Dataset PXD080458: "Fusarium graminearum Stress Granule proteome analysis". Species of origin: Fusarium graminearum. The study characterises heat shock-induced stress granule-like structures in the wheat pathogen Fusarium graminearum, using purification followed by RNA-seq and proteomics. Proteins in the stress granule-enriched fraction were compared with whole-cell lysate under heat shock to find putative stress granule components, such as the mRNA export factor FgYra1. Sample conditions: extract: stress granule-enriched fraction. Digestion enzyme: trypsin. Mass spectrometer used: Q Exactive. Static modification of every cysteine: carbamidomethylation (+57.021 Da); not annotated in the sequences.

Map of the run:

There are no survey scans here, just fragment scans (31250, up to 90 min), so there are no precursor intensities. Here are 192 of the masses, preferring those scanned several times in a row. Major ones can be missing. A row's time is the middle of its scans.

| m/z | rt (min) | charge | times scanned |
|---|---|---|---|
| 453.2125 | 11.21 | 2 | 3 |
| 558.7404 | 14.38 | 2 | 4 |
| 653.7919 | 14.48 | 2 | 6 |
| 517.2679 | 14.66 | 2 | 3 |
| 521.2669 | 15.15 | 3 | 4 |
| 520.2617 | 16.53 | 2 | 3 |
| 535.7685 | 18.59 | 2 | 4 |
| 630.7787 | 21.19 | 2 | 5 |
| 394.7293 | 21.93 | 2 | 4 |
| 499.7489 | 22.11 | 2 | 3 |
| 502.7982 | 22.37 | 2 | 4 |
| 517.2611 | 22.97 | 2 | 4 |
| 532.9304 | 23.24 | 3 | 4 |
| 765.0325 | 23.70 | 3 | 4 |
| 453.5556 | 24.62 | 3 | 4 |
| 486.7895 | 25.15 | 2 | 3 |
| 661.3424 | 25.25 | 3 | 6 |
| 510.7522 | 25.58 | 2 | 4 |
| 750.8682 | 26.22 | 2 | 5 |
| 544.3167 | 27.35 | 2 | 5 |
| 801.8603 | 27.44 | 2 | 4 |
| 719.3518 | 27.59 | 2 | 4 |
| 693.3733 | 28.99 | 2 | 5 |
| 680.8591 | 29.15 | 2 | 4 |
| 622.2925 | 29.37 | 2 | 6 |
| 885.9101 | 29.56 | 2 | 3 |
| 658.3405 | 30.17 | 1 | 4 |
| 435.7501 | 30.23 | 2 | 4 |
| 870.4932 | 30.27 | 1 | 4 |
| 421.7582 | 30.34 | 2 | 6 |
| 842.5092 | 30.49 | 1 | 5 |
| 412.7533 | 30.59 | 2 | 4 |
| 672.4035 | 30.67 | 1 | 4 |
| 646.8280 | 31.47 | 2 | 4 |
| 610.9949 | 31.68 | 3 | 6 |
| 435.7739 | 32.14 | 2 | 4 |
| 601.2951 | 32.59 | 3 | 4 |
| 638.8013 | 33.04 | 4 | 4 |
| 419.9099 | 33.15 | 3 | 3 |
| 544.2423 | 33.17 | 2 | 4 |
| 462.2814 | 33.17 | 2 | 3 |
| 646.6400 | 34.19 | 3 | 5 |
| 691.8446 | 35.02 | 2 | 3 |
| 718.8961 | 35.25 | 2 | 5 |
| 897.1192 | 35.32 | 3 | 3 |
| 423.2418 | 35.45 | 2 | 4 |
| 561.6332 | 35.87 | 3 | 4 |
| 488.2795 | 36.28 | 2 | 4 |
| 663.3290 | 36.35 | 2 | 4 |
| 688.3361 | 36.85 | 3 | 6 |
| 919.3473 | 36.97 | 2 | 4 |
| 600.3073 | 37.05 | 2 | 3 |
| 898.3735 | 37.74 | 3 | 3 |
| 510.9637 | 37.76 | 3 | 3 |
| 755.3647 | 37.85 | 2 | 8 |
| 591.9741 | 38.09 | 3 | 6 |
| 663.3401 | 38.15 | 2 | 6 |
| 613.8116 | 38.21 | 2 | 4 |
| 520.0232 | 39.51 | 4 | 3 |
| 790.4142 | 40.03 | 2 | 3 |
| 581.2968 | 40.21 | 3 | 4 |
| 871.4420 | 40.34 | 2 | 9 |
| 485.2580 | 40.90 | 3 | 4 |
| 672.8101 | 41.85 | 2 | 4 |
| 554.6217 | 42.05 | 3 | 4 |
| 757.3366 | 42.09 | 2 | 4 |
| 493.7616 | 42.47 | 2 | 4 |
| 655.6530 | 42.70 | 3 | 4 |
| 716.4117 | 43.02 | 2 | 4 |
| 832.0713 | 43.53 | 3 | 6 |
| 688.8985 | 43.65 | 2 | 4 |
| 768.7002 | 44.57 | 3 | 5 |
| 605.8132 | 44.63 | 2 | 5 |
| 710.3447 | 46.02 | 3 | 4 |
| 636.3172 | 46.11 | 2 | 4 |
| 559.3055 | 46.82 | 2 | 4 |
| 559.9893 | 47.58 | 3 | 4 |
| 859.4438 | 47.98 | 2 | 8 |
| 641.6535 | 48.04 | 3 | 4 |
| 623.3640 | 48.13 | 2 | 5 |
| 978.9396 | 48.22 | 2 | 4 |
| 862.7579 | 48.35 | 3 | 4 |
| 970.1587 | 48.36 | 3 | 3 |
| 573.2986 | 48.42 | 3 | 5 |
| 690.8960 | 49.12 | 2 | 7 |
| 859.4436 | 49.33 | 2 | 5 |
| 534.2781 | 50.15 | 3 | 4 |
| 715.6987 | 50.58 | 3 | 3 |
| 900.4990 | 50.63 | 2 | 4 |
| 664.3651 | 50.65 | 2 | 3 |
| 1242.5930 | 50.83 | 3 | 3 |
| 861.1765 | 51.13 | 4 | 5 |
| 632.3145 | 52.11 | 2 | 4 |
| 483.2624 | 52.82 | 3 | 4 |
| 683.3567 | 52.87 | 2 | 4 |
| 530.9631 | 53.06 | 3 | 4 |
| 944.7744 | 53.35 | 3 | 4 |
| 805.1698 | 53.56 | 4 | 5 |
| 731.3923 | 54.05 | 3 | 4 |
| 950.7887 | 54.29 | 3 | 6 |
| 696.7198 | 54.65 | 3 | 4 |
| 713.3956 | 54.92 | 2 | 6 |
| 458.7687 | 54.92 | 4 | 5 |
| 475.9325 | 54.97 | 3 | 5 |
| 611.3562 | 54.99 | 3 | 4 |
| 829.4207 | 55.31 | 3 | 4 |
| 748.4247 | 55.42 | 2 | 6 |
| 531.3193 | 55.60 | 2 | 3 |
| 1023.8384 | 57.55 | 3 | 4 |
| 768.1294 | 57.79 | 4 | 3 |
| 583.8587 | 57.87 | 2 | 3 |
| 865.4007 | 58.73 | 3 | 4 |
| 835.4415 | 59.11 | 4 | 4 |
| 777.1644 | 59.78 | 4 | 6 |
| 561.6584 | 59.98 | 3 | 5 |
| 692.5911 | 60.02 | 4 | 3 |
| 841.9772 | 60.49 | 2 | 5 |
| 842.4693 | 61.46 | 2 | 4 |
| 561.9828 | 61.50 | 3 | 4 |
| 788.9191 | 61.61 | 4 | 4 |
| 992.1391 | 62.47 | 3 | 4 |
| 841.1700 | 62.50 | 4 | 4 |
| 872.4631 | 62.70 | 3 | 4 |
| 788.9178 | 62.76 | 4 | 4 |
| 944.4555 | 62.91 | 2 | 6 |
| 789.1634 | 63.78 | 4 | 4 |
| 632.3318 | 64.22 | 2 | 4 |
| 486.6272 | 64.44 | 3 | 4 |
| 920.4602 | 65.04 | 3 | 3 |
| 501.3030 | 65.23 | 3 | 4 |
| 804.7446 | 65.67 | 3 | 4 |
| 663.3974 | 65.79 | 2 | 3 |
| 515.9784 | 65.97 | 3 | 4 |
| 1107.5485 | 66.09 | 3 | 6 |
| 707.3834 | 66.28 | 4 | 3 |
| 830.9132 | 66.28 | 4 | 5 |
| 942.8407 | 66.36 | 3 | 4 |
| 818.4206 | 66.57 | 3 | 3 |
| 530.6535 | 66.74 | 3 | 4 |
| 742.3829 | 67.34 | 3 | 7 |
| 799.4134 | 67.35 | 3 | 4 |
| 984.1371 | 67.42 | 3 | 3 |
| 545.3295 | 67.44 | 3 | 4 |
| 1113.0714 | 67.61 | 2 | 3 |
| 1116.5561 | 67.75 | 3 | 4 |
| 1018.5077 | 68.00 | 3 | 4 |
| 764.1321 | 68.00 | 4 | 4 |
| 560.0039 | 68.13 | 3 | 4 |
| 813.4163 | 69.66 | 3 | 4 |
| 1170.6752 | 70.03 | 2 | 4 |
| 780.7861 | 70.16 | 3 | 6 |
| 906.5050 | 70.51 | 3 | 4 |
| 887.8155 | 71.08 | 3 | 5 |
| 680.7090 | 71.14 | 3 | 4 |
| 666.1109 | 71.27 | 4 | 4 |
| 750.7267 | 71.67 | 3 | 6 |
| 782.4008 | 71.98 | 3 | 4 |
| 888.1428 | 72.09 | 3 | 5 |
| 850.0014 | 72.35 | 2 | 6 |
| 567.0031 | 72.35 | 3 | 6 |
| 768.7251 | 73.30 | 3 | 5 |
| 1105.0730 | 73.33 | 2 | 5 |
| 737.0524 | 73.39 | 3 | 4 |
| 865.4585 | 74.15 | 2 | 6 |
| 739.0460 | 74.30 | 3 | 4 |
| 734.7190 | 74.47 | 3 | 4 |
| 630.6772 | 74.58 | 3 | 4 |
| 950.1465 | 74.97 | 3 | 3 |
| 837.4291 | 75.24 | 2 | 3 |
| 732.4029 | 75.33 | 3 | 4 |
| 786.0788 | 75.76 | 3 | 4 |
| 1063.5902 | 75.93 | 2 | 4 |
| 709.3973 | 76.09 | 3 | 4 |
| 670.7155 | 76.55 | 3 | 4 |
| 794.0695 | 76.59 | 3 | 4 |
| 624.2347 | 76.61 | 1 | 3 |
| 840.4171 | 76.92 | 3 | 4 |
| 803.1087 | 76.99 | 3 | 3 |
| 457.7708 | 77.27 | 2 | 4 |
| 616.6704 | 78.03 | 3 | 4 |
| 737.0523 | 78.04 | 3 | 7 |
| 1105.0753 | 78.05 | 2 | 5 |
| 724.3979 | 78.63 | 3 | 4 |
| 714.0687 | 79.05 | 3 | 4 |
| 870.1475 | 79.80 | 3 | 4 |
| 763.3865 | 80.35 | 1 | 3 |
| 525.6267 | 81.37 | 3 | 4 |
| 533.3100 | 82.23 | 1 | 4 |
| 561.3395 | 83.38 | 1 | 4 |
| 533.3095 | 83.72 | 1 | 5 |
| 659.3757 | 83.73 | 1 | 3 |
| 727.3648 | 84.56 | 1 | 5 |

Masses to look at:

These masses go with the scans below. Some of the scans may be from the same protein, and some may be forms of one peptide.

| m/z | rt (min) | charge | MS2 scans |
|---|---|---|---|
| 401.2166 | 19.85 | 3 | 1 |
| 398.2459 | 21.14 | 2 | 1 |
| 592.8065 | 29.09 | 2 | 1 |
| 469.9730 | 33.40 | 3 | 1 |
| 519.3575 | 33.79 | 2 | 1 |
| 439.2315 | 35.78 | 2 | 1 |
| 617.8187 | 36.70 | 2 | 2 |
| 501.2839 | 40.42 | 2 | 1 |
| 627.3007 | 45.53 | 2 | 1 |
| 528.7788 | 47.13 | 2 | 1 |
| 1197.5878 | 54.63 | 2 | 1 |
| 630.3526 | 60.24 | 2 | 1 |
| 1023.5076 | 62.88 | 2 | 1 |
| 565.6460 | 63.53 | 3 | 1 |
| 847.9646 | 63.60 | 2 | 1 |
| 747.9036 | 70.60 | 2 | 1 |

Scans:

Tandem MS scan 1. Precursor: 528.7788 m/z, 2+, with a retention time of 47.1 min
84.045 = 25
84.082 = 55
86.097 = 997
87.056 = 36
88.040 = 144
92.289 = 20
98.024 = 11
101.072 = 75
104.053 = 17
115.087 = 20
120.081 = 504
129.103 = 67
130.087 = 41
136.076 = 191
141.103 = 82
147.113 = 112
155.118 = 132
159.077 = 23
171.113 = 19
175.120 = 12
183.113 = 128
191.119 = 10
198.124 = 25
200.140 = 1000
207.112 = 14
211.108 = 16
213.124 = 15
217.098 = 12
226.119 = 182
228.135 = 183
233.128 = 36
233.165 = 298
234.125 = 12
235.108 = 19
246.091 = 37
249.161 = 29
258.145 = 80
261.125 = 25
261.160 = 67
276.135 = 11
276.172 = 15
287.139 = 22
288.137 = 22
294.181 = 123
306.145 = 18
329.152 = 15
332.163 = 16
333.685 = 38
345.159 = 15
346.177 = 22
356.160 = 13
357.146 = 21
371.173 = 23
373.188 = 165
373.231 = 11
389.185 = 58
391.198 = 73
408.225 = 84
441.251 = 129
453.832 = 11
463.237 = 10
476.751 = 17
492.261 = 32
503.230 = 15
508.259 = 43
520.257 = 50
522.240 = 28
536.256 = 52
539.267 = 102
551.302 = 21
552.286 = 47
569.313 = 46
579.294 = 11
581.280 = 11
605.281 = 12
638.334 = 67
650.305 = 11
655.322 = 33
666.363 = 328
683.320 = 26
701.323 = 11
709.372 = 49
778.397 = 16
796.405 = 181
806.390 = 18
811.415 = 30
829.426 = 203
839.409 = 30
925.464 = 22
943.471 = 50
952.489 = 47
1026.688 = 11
Marked peaks: 147.113 y1 +K; 294.181 y2 +F; 408.225 y3 +N; 539.267 y4 +M; 638.334 y5 +V; 709.372 y6 +A; 796.405 y7 +S; 943.471 y8 +F; 261.160 b2 +IF; 129.103 y1-18; 130.087 y1-17; 276.172 y2-18; 391.198 y3-17; 522.240 y4-17; 778.397 y7-18; 925.464 y8-18; 463.237 y8-18^2+; 233.165 a2; 258.145 internal SAV; 288.137 internal FSA-18; 306.145 internal FSA; 345.159 internal VMN; 389.185 internal SAVM; 84.082 Imm-K-17; 86.097 Imm-L/I; 87.056 Imm-N; 104.053 Imm-M; 120.081 Imm-F
Interpretation: IFSAVMNFK - 99%
Source protein: Elongation factor 2 (FUG_LOCUS187912, A0A2H3G3C5, Gibberella zeae)
Probable second peptide in the scan: NIYPQFFK (2+), giving 228.135 b2; 441.251 y3; 569.313 y4; 666.363 y5; 829.426 y6

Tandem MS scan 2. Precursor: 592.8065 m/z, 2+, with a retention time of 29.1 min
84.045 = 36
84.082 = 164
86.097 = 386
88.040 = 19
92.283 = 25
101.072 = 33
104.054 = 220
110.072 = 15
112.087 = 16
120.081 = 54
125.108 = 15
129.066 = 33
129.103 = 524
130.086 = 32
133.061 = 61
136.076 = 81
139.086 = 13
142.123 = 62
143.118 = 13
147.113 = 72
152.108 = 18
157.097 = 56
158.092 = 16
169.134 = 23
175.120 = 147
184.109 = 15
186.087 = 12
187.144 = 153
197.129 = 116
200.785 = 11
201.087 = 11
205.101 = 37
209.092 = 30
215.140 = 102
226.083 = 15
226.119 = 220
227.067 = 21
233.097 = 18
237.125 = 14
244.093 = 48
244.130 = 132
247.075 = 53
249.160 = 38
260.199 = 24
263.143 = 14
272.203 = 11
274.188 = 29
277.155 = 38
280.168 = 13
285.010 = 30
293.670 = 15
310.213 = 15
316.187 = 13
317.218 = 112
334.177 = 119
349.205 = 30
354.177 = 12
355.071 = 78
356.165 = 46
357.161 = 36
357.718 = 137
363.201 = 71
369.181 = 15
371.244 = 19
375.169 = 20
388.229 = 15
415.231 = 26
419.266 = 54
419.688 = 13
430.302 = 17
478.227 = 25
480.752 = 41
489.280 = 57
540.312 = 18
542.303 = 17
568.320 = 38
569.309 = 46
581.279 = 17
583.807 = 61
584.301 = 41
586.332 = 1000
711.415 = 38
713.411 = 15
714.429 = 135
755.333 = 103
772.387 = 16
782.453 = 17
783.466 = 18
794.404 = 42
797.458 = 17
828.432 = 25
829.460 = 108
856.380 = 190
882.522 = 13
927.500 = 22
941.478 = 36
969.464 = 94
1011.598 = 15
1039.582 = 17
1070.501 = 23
Marked peaks: 175.120 y1 +R; 274.188 y2 +V; 388.229 y3 +N; 489.280 y4 +T; 586.332 y5 +P; 293.670 y5^2+; 714.429 y6 +K; 357.718 y6^2+; 829.460 y7 +D; 415.231 y7^2+; 480.752 y8^2+ +M; 356.165 b3 +[Gln->pyro-Glu]-QLM; 158.092 y1-17; 568.320 y5-18; 569.309 y5-17; 349.205 y6-17^2+; 581.279 b5-18; 84.045 a1; 197.129 a2; 583.807 prec-18^2+; 584.301 prec-17^2+; 244.130 internal DK; 247.075 internal MD; 375.169 internal MDK; 84.082 Imm-K-17; 86.097 Imm-L/I; 88.040 Imm-D; 101.072 Imm-Q; 104.054 Imm-M; 112.087 Imm-R-17
Interpretation: [Gln->pyro-Glu]-QLMDKPTNVR - 99%
Source protein: Elongation factor 2 (FUG_LOCUS187912, A0A2H3G3C5, Gibberella zeae)

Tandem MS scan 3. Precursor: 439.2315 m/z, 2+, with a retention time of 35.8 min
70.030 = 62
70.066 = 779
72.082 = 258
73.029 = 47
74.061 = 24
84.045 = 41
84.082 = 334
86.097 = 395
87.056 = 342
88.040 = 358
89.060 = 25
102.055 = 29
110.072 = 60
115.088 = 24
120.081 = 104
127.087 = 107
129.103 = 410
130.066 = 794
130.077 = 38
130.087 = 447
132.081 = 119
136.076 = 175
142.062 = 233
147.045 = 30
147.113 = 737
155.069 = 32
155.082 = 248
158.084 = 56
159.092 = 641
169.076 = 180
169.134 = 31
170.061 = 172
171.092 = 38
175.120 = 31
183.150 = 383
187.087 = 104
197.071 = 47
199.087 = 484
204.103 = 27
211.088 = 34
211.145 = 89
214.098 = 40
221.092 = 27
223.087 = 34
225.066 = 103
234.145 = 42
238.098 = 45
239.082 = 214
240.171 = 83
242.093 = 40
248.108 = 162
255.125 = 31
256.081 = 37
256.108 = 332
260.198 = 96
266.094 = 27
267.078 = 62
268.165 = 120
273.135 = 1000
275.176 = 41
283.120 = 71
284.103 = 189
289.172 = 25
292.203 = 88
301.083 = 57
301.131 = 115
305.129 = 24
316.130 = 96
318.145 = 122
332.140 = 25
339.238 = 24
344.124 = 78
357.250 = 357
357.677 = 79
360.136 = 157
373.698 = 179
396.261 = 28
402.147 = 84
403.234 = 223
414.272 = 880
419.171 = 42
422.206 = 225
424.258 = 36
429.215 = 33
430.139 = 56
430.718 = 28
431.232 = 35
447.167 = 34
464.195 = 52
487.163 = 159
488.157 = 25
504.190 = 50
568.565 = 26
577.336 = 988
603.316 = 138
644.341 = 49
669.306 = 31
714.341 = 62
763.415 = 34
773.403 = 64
Marked peaks: 147.113 y1 +K; 260.198 y2 +I; 357.250 y3 +P; 414.272 y4 +G; 577.336 y5 +Y; 289.172 y5^2+; 763.415 y6 +W; 301.131 b2 +NW; 464.195 b3 +Y; 129.103 y1-18; 130.087 y1-17; 339.238 y3-18; 396.261 y4-18; 373.698 y6-17^2+; 283.120 b2-18; 284.103 b2-17; 447.167 b3-17; 504.190 b4-17; 87.056 a1; 273.135 a2; 430.718 prec-17^2+; 127.087 internal GP-28; 155.082 internal GP; 183.150 internal PI-28; 211.145 internal PI; 221.092 internal YG; 268.165 internal GPI; 318.145 internal YGP; 431.232 internal YGPI; 70.066 Imm-P; 84.082 Imm-K-17; 86.097 Imm-L/I; 136.076 Imm-Y; 159.092 Imm-W
Interpretation: NWYGPIK - 99%
Source protein: F-box domain-containing protein (FUG_LOCUS425941, A0A2H3HPS4, Gibberella zeae)

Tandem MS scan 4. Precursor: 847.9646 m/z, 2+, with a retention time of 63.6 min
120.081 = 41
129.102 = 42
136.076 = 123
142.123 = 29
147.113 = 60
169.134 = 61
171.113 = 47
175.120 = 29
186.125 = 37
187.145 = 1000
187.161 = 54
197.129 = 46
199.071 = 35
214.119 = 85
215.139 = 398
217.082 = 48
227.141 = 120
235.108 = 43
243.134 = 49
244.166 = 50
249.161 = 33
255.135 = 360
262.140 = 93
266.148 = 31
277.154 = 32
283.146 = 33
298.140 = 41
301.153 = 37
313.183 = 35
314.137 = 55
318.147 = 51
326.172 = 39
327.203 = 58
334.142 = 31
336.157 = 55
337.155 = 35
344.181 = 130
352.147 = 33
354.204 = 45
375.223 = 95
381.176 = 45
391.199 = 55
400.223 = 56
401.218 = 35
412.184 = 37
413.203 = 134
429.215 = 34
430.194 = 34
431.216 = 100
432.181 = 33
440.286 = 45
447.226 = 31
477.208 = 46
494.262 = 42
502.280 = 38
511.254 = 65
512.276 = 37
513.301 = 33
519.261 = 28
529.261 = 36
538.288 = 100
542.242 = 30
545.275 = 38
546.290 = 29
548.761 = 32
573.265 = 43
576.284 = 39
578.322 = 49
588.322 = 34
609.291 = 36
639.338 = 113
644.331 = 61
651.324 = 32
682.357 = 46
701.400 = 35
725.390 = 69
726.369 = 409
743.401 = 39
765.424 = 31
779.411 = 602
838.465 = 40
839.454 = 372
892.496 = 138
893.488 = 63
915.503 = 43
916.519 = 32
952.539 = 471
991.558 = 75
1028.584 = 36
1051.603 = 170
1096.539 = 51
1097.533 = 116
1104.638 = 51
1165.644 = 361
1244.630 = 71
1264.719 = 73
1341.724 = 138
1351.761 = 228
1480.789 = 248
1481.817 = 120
Marked peaks: 147.113 y1 +K; 262.140 y2 +D; 375.223 y3 +L; 538.288 y4 +Y; 639.338 y5 +T; 726.369 y6 +S; 839.454 y7 +I; 952.539 y8 +I; 1051.603 y9 +V; 1165.644 y10 +N; 1264.719 y11 +V; 1351.761 y12 +S; 1480.789 y13 +E; 215.139 b2 +TI; 344.181 b3 +E; 431.216 b4 +S; 644.331 b6 +VN; 743.401 b7 +V; 129.102 y1-18; 197.129 b2-18; 326.172 b3-18; 413.203 b4-18; 512.276 b5-18; 725.390 b7-18; 838.465 b8-18; 187.145 a2; 186.125 internal VN-28; 199.071 internal ES-18; 214.119 internal VN; 217.082 internal ES; 243.134 internal IE; 249.161 internal YL-28; 277.154 internal YL; 301.153 internal SVN; 327.203 internal NVI; 400.223 internal SVNV; 430.194 internal ESVN; 440.286 internal NVII; 136.076 Imm-Y
Interpretation: TIESVNVIISTYLDK - 99%
Source protein: Elongation factor 2 (FUG_LOCUS187912, A0A2H3G3C5, Gibberella zeae)
Probable second peptide in the scan: AGANYLLVLPPAYFGK (2+), giving 477.208 b5; 682.357 y6; 779.411 y7; 892.496 y8; 991.558 y9

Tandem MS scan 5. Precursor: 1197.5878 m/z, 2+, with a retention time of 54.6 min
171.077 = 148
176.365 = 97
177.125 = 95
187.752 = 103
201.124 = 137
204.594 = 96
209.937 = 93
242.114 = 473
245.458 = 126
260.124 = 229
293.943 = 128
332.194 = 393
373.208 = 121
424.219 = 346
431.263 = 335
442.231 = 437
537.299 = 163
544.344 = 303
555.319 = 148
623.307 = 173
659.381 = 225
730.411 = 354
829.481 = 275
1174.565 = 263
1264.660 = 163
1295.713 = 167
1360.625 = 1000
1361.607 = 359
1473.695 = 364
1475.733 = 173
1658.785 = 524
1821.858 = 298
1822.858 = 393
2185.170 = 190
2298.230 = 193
Marked peaks: 332.194 y3 +GQK; 431.263 y4 +V; 544.344 y5 +I; 659.381 y6 +D; 730.411 y7 +A; 829.481 y8 +V; 1174.565 y11 +DDD; 1360.625 y13 +GE; 1473.695 y14 +L; 1658.785 y16 +GQ; 1821.858 y17 +Y; 260.124 b3 +STA; 373.208 b4 +I; 171.077 b2-18; 242.114 b3-18; 442.231 b5-18; 555.319 b6-18; 201.124 internal IS; 1822.858 y17 13C
Interpretation: STAISLYGQLGEDDDVADIVGQK - 99%
Source protein: Elongation factor 2 (FUG_LOCUS187912, A0A2H3G3C5, Gibberella zeae)

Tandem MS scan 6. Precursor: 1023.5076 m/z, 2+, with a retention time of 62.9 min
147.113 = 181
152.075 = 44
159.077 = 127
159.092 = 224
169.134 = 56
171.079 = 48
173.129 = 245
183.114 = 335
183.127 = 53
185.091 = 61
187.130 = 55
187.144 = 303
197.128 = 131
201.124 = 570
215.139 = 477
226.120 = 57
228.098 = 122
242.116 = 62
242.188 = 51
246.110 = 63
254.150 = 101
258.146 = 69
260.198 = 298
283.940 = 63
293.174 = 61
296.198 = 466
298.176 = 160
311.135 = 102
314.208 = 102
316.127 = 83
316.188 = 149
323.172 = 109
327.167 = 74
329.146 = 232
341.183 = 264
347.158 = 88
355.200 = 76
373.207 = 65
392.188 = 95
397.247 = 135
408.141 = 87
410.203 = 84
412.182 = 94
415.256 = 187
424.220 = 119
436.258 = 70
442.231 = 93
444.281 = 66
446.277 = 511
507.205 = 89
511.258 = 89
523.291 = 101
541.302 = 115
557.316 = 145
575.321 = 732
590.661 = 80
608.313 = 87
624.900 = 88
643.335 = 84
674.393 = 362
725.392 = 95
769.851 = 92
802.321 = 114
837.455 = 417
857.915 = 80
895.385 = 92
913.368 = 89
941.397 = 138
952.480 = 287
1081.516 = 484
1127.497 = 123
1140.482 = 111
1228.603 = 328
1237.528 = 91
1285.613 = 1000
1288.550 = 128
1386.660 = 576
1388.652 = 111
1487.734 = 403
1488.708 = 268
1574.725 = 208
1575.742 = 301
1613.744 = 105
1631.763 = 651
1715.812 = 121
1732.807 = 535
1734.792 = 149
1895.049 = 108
Marked peaks: 147.113 y1 +K; 260.198 y2 +L; 446.277 y3 +W; 575.321 y4 +E; 674.393 y5 +V; 837.455 y6 +Y; 952.480 y7 +D; 1081.516 y8 +E; 1228.603 y9 +F; 1285.613 y10 +G; 1386.660 y11 +T; 1631.763 y14 +GST; 1732.807 y15 +T; 201.124 b2 +VT; 314.208 b3 +I; 415.256 b4 +T; 242.188 y2-18; 557.316 y4-18; 1613.744 y14-18; 183.114 b2-18; 296.198 b3-18; 397.247 b4-18; 541.302 b6-18; 173.129 a2; 159.077 internal TG; 187.144 internal TI-28; 197.128 internal TI-18; 215.139 internal TI; 228.098 internal TGS-18; 246.110 internal TGS; 298.176 internal TIT-18; 316.127 internal EW; 316.188 internal TIT; 347.158 internal TGST; 373.207 internal TITG; 408.141 internal EDY; 159.092 Imm-W
Interpretation: VTITGSTTGFEDYVEWLK - 99%
Source protein: F-box domain-containing protein (FUG_LOCUS425941, A0A2H3HPS4, Gibberella zeae)

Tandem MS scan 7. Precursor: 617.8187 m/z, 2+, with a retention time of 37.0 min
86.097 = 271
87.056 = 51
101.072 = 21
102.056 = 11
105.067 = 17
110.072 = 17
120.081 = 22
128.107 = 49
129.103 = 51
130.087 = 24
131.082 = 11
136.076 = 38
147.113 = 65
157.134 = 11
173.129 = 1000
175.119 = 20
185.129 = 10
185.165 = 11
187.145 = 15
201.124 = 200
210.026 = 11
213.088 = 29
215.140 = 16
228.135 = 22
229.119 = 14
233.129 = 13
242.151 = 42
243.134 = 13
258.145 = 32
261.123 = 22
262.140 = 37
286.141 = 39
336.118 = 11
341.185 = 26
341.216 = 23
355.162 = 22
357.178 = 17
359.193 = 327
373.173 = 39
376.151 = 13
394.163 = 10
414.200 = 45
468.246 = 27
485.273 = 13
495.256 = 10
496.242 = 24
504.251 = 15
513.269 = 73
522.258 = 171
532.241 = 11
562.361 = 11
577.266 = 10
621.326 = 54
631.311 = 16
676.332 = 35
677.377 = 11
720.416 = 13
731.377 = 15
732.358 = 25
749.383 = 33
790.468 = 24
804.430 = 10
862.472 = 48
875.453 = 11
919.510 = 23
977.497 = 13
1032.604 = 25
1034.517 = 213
Marked peaks: 147.113 y1 +K; 262.140 y2 +D; 359.193 y3 +P; 522.258 y4 +Y; 621.326 y5 +V; 749.383 y6 +Q; 862.472 y7 +I; 977.497 y8 +D; 1034.517 y9 +G; 201.124 b2 +SI; 258.145 b3 +G; 373.173 b4 +D; 129.103 y1-18; 130.087 y1-17; 341.185 y3-18; 504.251 y4-18; 731.377 y6-18; 732.358 y6-17; 355.162 b4-18; 468.246 b5-18; 173.129 a2; 213.088 internal PD; 228.135 internal QV; 229.119 internal DI; 233.129 internal YP-28; 242.151 internal IQ; 261.123 internal YP; 286.141 internal IGD; 357.178 internal DIQ; 376.151 internal YPD; 414.200 internal GDIQ; 86.097 Imm-L/I; 101.072 Imm-Q; 136.076 Imm-Y
Interpretation: SIGDIQVYPDK - 99%
Source protein: Elongation factor 2 (FUG_LOCUS187912, A0A2H3G3C5, Gibberella zeae)

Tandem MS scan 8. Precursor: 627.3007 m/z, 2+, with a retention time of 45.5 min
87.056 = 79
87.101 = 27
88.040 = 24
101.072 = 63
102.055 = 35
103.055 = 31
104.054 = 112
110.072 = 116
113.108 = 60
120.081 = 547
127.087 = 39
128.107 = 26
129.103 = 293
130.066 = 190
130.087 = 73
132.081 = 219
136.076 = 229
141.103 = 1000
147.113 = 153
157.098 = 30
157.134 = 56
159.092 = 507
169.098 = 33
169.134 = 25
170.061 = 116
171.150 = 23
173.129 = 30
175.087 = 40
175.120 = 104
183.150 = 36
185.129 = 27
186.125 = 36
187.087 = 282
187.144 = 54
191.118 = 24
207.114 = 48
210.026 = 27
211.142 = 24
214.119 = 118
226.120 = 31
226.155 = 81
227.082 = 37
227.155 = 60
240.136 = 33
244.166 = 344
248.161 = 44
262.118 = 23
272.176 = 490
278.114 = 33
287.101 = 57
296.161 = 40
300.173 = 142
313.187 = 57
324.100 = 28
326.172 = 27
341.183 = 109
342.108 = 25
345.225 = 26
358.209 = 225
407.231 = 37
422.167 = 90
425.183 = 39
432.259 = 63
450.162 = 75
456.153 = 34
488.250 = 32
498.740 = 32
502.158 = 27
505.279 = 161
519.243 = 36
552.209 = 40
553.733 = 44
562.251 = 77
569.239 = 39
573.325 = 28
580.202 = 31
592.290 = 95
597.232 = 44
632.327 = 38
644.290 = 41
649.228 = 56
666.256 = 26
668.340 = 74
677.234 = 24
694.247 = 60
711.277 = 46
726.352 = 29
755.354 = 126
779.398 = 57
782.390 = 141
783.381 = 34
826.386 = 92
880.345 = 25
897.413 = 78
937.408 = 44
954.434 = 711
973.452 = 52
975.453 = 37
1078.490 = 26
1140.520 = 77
Marked peaks: 147.113 y1 +K; 244.166 y2 +P; 358.209 y3 +N; 505.279 y4 +F; 668.340 y5 +Y; 782.390 y6 +N; 897.413 y7 +D; 954.434 y8 +G; 1140.520 y9 +W; 300.173 b2 +LW; 129.103 y1-18; 130.087 y1-17; 226.155 y2-18; 341.183 y3-17; 488.250 y4-17; 937.408 y8-17; 562.251 y9-17^2+; 569.239 b5-17; 272.176 a2; 262.118 internal FN; 278.114 internal NY; 287.101 internal GDN; 425.183 internal NYF; 450.162 internal GDNY; 87.056 Imm-N; 88.040 Imm-D; 120.081 Imm-F; 136.076 Imm-Y; 159.092 Imm-W
Interpretation: LWGDNYFNPK - 99%
Source protein: Elongation factor 2 (FUG_LOCUS187912, A0A2H3G3C5, Gibberella zeae)
Probable second peptide in the scan: VNVDTDMQFAYCSGIR (3+), giving 175.120 y1; 214.119 b2; 313.187 b3; 345.225 y3; 432.259 y4; 592.290 y5; 644.290 b6; 755.354 y6; 826.386 y7

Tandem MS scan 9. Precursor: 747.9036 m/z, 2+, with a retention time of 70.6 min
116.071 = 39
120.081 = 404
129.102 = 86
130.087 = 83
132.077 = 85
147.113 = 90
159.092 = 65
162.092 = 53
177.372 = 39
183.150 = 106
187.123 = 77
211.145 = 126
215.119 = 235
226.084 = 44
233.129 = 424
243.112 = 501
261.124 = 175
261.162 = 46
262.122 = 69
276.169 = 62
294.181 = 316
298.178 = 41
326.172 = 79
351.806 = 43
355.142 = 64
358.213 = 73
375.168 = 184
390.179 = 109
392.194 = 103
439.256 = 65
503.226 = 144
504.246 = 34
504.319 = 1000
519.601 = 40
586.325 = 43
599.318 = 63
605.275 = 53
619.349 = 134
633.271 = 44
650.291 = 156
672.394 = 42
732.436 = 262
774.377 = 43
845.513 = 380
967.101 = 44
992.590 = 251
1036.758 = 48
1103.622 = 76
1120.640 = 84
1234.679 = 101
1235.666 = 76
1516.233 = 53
Marked peaks: 147.113 y1 +K; 294.181 y2 +F; 504.319 y4 +PI; 619.349 y5 +D; 732.436 y6 +L; 845.513 y7 +I; 992.590 y8 +F; 1120.640 y9 +Q; 1234.679 y10 +N; 261.124 b2 +[Acetyl]-AF; 375.168 b3 +N; 503.226 b4 +Q; 650.291 b5 +F; 129.102 y1-18; 130.087 y1-17; 276.169 y2-18; 1103.622 y9-17; 243.112 b2-18; 633.271 b5-17; 233.129 a2; 183.150 internal PI-28; 211.145 internal PI; 261.162 internal FI; 262.122 internal FN; 326.172 internal LDP; 358.213 internal PIF; 390.179 internal FNQ; 439.256 internal ILDP; 120.081 Imm-F
Interpretation: [Acetyl]-AFNQFILDPIFK - 85%
Source protein: Elongation factor 2 (FUG_LOCUS187912, A0A2H3G3C5, Gibberella zeae)

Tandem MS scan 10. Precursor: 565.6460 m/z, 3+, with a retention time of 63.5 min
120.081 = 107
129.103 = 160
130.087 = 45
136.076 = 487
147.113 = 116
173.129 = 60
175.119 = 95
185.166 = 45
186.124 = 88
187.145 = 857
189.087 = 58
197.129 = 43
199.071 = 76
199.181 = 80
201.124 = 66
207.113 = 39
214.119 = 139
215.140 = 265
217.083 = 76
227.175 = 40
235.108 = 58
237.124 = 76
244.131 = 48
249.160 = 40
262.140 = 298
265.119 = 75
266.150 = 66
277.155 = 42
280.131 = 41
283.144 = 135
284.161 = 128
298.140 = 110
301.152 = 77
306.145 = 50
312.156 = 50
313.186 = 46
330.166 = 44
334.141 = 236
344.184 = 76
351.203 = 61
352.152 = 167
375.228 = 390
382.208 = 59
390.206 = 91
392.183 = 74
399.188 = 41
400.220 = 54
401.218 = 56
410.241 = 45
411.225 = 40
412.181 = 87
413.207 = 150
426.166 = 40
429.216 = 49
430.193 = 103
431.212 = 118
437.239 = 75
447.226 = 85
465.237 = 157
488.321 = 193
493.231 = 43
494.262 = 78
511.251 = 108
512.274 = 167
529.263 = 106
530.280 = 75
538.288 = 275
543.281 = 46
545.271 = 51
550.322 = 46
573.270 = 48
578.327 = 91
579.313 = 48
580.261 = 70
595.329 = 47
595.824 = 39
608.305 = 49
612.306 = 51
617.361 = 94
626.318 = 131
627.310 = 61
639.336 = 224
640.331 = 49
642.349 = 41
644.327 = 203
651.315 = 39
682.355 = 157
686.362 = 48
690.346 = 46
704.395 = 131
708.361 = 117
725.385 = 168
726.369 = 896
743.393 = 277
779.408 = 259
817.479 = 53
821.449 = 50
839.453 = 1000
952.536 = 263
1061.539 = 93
The same neutral mass as scan 4, in a different charge state and at about the same time. The peaks in common include scan 4's y1, y2, y3, y4, y5, y6, y7 and y8.
Marked peaks: 147.113 y1 +K; 262.140 y2 +D; 375.228 y3 +L; 538.288 y4 +Y; 639.336 y5 +T; 726.369 y6 +S; 839.453 y7 +I; 952.536 y8 +I; 215.140 b2 +TI; 344.184 b3 +E; 431.212 b4 +S; 530.280 b5 +V; 644.327 b6 +N; 743.393 b7 +V; 129.103 y1-18; 130.087 y1-17; 244.131 y2-18; 708.361 y6-18; 821.449 y7-18; 411.225 y7-18^2+; 197.129 b2-18; 413.207 b4-18; 512.274 b5-18; 626.318 b6-18; 725.385 b7-18; 187.145 a2; 173.129 internal IS-28; 186.124 internal VN-28; 189.087 internal ST; 199.071 internal ES-18; 199.181 internal II-28; 201.124 internal IS; 214.119 internal VN; 217.083 internal ES; 227.175 internal II; 237.124 internal TY-28; 249.160 internal YL-28; 265.119 internal TY; 277.155 internal YL; 301.152 internal SVN; 312.156 internal IES-18; 313.186 internal VNV; 330.166 internal IES; 334.141 internal STY-18; 352.152 internal STY; 392.183 internal YLD; 400.220 internal SVNV; 430.193 internal ESVN; 465.237 internal ISTY; 493.231 internal TYLD; 136.076 Imm-Y
Interpretation: TIESVNVIISTYLDK - 99%
Source protein: Elongation factor 2 (FUG_LOCUS187912, A0A2H3G3C5, Gibberella zeae)

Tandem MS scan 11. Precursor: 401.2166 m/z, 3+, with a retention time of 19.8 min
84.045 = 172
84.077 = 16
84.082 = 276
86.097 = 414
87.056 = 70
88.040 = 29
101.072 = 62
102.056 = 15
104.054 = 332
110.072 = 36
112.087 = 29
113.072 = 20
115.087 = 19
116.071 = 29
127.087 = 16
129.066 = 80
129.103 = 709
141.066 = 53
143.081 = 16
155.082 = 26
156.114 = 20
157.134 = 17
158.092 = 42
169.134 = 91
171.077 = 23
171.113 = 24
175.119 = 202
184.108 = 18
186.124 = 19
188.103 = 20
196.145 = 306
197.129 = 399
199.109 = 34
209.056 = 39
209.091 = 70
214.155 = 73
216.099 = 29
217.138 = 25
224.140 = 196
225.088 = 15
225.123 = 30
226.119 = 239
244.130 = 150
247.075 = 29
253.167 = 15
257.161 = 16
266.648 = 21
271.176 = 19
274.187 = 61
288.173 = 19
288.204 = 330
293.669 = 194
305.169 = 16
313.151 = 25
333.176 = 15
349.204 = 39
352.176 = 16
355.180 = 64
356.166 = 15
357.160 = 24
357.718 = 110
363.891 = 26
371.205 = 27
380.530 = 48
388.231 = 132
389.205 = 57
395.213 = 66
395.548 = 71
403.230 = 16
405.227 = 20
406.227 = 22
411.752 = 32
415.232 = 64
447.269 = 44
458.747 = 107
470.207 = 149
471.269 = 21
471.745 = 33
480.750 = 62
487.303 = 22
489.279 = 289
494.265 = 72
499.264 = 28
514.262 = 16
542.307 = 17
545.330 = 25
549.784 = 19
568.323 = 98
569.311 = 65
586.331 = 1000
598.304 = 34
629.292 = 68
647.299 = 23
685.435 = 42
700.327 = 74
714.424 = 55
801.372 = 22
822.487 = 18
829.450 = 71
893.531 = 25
Relative to scan 2, the neutral mass is about 17.03 Da heavier. Recurring here: scan 2's y4, y5, y5^2+, y6, y6^2+, y7, y7^2+ and y8^2+.
Marked peaks: 175.119 y1 +R; 274.187 y2 +V; 388.231 y3 +N; 489.279 y4 +T; 586.331 y5 +P; 293.669 y5^2+; 714.424 y6 +K; 357.718 y6^2+; 829.450 y7 +D; 415.232 y7^2+; 480.750 y8^2+ +M; 514.262 b9^2+; 158.092 y1-17; 257.161 y2-17; 371.205 y3-17; 471.269 y4-18; 568.323 y5-18; 569.311 y5-17; 349.204 y6-17^2+; 406.227 y7-18^2+; 471.745 y8-18^2+; 224.140 b2-18; 225.123 b2-17; 355.180 b3-18; 356.166 b3-17; 470.207 b4-18; 598.304 b5-18; 101.072 a1; 214.155 a2; 395.213 prec-18^3+; 171.113 internal PT-28; 188.103 internal TN-28; 199.109 internal PT; 216.099 internal TN; 244.130 internal DK; 247.075 internal MD; 313.151 internal PTN; 84.045 Imm-Q-17; 84.082 Imm-K-17; 86.097 Imm-L/I; 87.056 Imm-N; 88.040 Imm-D; 104.054 Imm-M; 112.087 Imm-R-17; 395.548 prec-18^3+ 13C
Interpretation: QLMDKPTNVR - 99%
Source protein: Elongation factor 2 (FUG_LOCUS187912, A0A2H3G3C5, Gibberella zeae)

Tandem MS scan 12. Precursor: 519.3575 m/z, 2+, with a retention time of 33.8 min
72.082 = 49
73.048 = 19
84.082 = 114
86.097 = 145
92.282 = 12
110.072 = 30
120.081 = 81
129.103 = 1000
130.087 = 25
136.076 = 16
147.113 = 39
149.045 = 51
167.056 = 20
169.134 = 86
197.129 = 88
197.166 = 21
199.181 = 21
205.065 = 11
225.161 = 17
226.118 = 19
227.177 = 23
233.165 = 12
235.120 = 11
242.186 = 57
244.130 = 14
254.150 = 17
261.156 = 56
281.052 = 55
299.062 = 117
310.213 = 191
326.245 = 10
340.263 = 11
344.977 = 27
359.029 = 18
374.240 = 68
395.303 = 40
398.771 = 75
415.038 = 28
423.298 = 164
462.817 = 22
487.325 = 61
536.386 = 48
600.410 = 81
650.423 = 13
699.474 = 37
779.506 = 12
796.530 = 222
Marked peaks: 147.113 y1 +K; 261.156 y2 +N; 374.240 y3 +I; 487.325 y4 +I; 600.410 y5 +I; 699.474 y6 +V; 796.530 y7 +P; 398.771 y7^2+; 462.817 y8^2+ +K; 242.186 b2 +IK; 129.103 y1-18; 130.087 y1-17; 244.130 y2-17; 779.506 y7-17; 225.161 b2-17; 310.213 internal PVI; 326.245 internal VII; 423.298 internal PVII; 650.423 internal PVIIIN; 72.082 Imm-V; 84.082 Imm-K-17; 86.097 Imm-L/I
Interpretation: IKPVIIINK - 99%
Source protein: Elongation factor 2 (FUG_LOCUS187912, A0A2H3G3C5, Gibberella zeae)

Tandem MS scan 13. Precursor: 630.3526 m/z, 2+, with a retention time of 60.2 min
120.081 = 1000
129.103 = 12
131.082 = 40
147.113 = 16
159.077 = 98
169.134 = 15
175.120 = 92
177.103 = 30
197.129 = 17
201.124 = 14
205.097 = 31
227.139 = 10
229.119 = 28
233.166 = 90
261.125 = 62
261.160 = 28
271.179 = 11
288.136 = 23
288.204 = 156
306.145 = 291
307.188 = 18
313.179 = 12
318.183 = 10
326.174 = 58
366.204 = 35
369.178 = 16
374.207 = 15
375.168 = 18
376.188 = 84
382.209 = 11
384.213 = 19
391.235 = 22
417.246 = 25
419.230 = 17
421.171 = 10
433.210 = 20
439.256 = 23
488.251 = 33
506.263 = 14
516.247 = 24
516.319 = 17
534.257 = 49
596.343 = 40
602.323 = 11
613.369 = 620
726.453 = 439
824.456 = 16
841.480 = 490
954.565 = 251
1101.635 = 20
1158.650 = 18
Marked peaks: 175.120 y1 +R; 288.204 y2 +I; 417.246 y3 +E; 516.319 y4 +V; 613.369 y5 +P; 307.188 y5^2+; 726.453 y6 +L; 841.480 y7 +D; 954.565 y8 +L; 1101.635 y9 +F; 1158.650 y10 +G; 159.077 b2 +TG; 306.145 b3 +F; 419.230 b4 +L; 534.257 b5 +D; 271.179 y2-17; 596.343 y5-17; 824.456 y7-17; 288.136 b3-18; 516.247 b5-18; 131.082 a2; 391.235 a4; 506.263 a5; 169.134 internal PV-28; 177.103 internal GF-28; 197.129 internal PV; 201.124 internal LD-28; 205.097 internal GF; 229.119 internal LD; 233.166 internal FL-28; 261.160 internal FL; 318.183 internal GFL; 326.174 internal DLP; 376.188 internal FLD; 433.210 internal GFLD; 439.256 internal LDLP; 120.081 Imm-F
Interpretation: TGFLDLPVEIR - 99%
Source protein: F-box domain-containing protein (FUG_LOCUS425941, A0A2H3HPS4, Gibberella zeae)

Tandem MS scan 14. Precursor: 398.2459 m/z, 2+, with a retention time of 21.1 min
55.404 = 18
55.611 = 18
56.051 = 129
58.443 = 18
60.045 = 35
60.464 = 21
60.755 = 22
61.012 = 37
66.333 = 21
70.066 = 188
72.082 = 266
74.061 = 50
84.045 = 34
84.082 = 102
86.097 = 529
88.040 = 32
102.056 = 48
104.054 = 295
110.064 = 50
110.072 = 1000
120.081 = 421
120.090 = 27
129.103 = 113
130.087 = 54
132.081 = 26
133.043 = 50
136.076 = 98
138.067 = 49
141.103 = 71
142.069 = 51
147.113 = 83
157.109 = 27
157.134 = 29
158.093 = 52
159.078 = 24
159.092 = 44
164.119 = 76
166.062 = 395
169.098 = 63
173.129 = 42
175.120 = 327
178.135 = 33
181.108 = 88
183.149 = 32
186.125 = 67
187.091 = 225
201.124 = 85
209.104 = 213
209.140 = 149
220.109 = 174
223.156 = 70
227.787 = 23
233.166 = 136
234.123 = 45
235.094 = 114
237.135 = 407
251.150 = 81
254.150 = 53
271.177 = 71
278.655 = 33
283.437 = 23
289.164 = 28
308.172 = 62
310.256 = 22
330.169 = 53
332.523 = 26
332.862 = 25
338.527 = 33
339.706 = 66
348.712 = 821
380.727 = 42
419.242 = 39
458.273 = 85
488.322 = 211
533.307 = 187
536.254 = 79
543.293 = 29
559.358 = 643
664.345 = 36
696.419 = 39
Marked peaks: 175.120 y1 +R; 488.322 y4 +SLL; 559.358 y5 +A; 696.419 y6 +H; 348.712 y6^2+; 237.135 b2 +VH; 308.172 b3 +A; 157.109 y1-18; 158.093 y1-17; 271.177 y2-17; 339.706 y6-18^2+; 209.140 a2; 159.078 internal AS; 173.129 internal SL-28; 181.108 internal HA-28; 201.124 internal SL; 209.104 internal HA; 60.045 Imm-S; 72.082 Imm-V; 86.097 Imm-L/I; 110.072 Imm-H
Interpretation: VHASLLR - 85%
Source protein: F-box domain-containing protein (FUG_LOCUS425941, A0A2H3HPS4, Gibberella zeae)

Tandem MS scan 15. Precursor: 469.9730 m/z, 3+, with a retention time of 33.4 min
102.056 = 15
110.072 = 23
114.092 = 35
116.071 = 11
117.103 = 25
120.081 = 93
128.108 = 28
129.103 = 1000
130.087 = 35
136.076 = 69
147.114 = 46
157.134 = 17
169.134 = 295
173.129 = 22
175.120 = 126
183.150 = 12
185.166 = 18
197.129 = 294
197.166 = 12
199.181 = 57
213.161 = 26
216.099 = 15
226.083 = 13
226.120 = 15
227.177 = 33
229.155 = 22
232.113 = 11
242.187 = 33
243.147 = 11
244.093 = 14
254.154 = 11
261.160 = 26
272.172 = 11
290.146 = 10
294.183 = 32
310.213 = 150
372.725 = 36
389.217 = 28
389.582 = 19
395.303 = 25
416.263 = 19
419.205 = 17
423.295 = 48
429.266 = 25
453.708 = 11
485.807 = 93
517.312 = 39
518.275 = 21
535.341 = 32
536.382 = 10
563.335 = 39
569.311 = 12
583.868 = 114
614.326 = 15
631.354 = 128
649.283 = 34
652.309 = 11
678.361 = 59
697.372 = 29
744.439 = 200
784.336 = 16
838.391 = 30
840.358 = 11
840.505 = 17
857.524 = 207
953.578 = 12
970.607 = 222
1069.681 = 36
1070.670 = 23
Compared with scan 12, this peptide measures about 370.20 Da heavier. Recurring here: that scan's b2. Shifted by that mass: that scan's y1 to 517.312 (y4 here), y2 to 631.354 (y5 here), y3 to 744.439 (y6 here), y4 to 857.524 (y7 here), y5 to 970.607 (y8 here).
Marked peaks: 175.120 y1 +R; 290.146 y2 +D; 389.217 y3 +V; 517.312 y4 +K; 631.354 y5 +N; 744.439 y6 +I; 372.725 y6^2+; 857.524 y7 +I; 429.266 y7^2+; 970.607 y8 +I; 485.807 y8^2+; 1069.681 y9 +V; 535.341 y9^2+; 583.868 y10^2+ +P; 389.582 y10^3+; 242.187 b2 +IK; 614.326 y5-17; 953.578 y8-17; 310.213 internal PVI; 423.295 internal PVII; 536.382 internal PVIII
Interpretation: IKPVIIINKVDR - 99%
Source protein: Elongation factor 2 (FUG_LOCUS187912, A0A2H3G3C5, Gibberella zeae)

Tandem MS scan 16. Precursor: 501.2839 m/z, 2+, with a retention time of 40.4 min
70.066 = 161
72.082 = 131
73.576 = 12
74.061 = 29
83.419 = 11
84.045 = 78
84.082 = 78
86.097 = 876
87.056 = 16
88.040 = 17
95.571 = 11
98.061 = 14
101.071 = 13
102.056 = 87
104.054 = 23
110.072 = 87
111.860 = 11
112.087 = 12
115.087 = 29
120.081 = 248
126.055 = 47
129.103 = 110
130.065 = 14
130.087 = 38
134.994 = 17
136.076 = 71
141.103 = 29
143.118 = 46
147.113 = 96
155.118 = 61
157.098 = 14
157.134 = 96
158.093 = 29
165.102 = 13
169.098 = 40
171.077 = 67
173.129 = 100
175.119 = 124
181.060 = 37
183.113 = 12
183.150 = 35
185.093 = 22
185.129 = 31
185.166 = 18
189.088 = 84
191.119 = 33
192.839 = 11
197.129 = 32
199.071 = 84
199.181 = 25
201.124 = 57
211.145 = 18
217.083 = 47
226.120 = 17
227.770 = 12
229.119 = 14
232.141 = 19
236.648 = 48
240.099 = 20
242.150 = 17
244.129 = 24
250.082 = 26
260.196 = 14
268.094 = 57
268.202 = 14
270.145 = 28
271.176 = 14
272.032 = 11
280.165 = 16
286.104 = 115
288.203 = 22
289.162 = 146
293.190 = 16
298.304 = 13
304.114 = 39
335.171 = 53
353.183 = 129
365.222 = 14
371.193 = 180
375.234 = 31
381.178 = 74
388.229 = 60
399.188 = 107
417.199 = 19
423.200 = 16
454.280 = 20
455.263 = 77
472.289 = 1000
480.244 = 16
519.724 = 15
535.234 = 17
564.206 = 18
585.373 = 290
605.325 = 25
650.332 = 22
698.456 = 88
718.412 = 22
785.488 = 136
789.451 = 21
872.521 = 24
Marked peaks: 175.119 y1 +R; 288.203 y2 +I; 375.234 y3 +S; 472.289 y4 +P; 236.648 y4^2+; 585.373 y5 +I; 293.190 y5^2+; 698.456 y6 +I; 785.488 y7 +S; 872.521 y8 +S; 217.083 b2 +ES; 304.114 b3 +S; 417.199 b4 +I; 158.093 y1-17; 271.176 y2-17; 454.280 y4-18; 455.263 y4-17; 199.071 b2-18; 286.104 b3-18; 399.188 b4-18; 102.056 a1; 189.088 a2; 157.098 internal PS-28; 173.129 internal SI-28; 183.113 internal SI-18; 183.150 internal IP-28; 185.093 internal PS; 201.124 internal SI; 211.145 internal IP; 70.066 Imm-P; 84.045 Imm-E-18; 86.097 Imm-L/I; 112.087 Imm-R-17
Interpretation: ESSIIPSIR - 99%
Source protein: F-box domain-containing protein (FUG_LOCUS425941, A0A2H3HPS4, Gibberella zeae)

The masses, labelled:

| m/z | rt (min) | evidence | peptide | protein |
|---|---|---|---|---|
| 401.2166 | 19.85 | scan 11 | QLMDKPTNVR | Elongation factor 2 (A0A2H3G3C5) |
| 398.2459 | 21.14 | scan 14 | VHASLLR | F-box domain-containing protein (A0A2H3HPS4) |
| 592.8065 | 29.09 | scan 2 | [Gln->pyro-Glu]-QLMDKPTNVR | Elongation factor 2 (A0A2H3G3C5) |
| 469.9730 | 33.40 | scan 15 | IKPVIIINKVDR | Elongation factor 2 (A0A2H3G3C5) |
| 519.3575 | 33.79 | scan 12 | IKPVIIINK | Elongation factor 2 (A0A2H3G3C5) |
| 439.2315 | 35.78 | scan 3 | NWYGPIK | F-box domain-containing protein (A0A2H3HPS4) |
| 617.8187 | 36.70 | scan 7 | SIGDIQVYPDK | Elongation factor 2 (A0A2H3G3C5) |
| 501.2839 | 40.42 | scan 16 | ESSIIPSIR | F-box domain-containing protein (A0A2H3HPS4) |
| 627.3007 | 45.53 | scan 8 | LWGDNYFNPK | Elongation factor 2 (A0A2H3G3C5) |
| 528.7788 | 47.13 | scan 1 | IFSAVMNFK | Elongation factor 2 (A0A2H3G3C5) |
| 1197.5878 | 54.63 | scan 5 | STAISLYGQLGEDDDVADIVGQK | Elongation factor 2 (A0A2H3G3C5) |
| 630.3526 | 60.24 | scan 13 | TGFLDLPVEIR | F-box domain-containing protein (A0A2H3HPS4) |
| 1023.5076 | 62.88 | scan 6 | VTITGSTTGFEDYVEWLK | F-box domain-containing protein (A0A2H3HPS4) |
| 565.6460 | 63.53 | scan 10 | TIESVNVIISTYLDK | Elongation factor 2 (A0A2H3G3C5) |
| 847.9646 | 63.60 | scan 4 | TIESVNVIISTYLDK | Elongation factor 2 (A0A2H3G3C5) |
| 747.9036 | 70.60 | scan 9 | [Acetyl]-AFNQFILDPIFK | Elongation factor 2 (A0A2H3G3C5) |

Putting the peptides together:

- Scans 1, 2, 4, 5, 7, 8, 9, 10, 11, 12 and 15: 9 peptides of Elongation factor 2 (FUG_LOCUS187912, A0A2H3G3C5, Gibberella zeae). These scans cover residues 11-20, 72-94, 153-164, 183-208, 246-255 and 273-293 of its 844 residues.
- Scans 3, 6, 13, 14 and 16: 5 peptides of F-box domain-containing protein (FUG_LOCUS425941, A0A2H3HPS4, Gibberella zeae). These scans cover residues 16-26, 51-57, 91-106 and 164-181 of its 212 residues.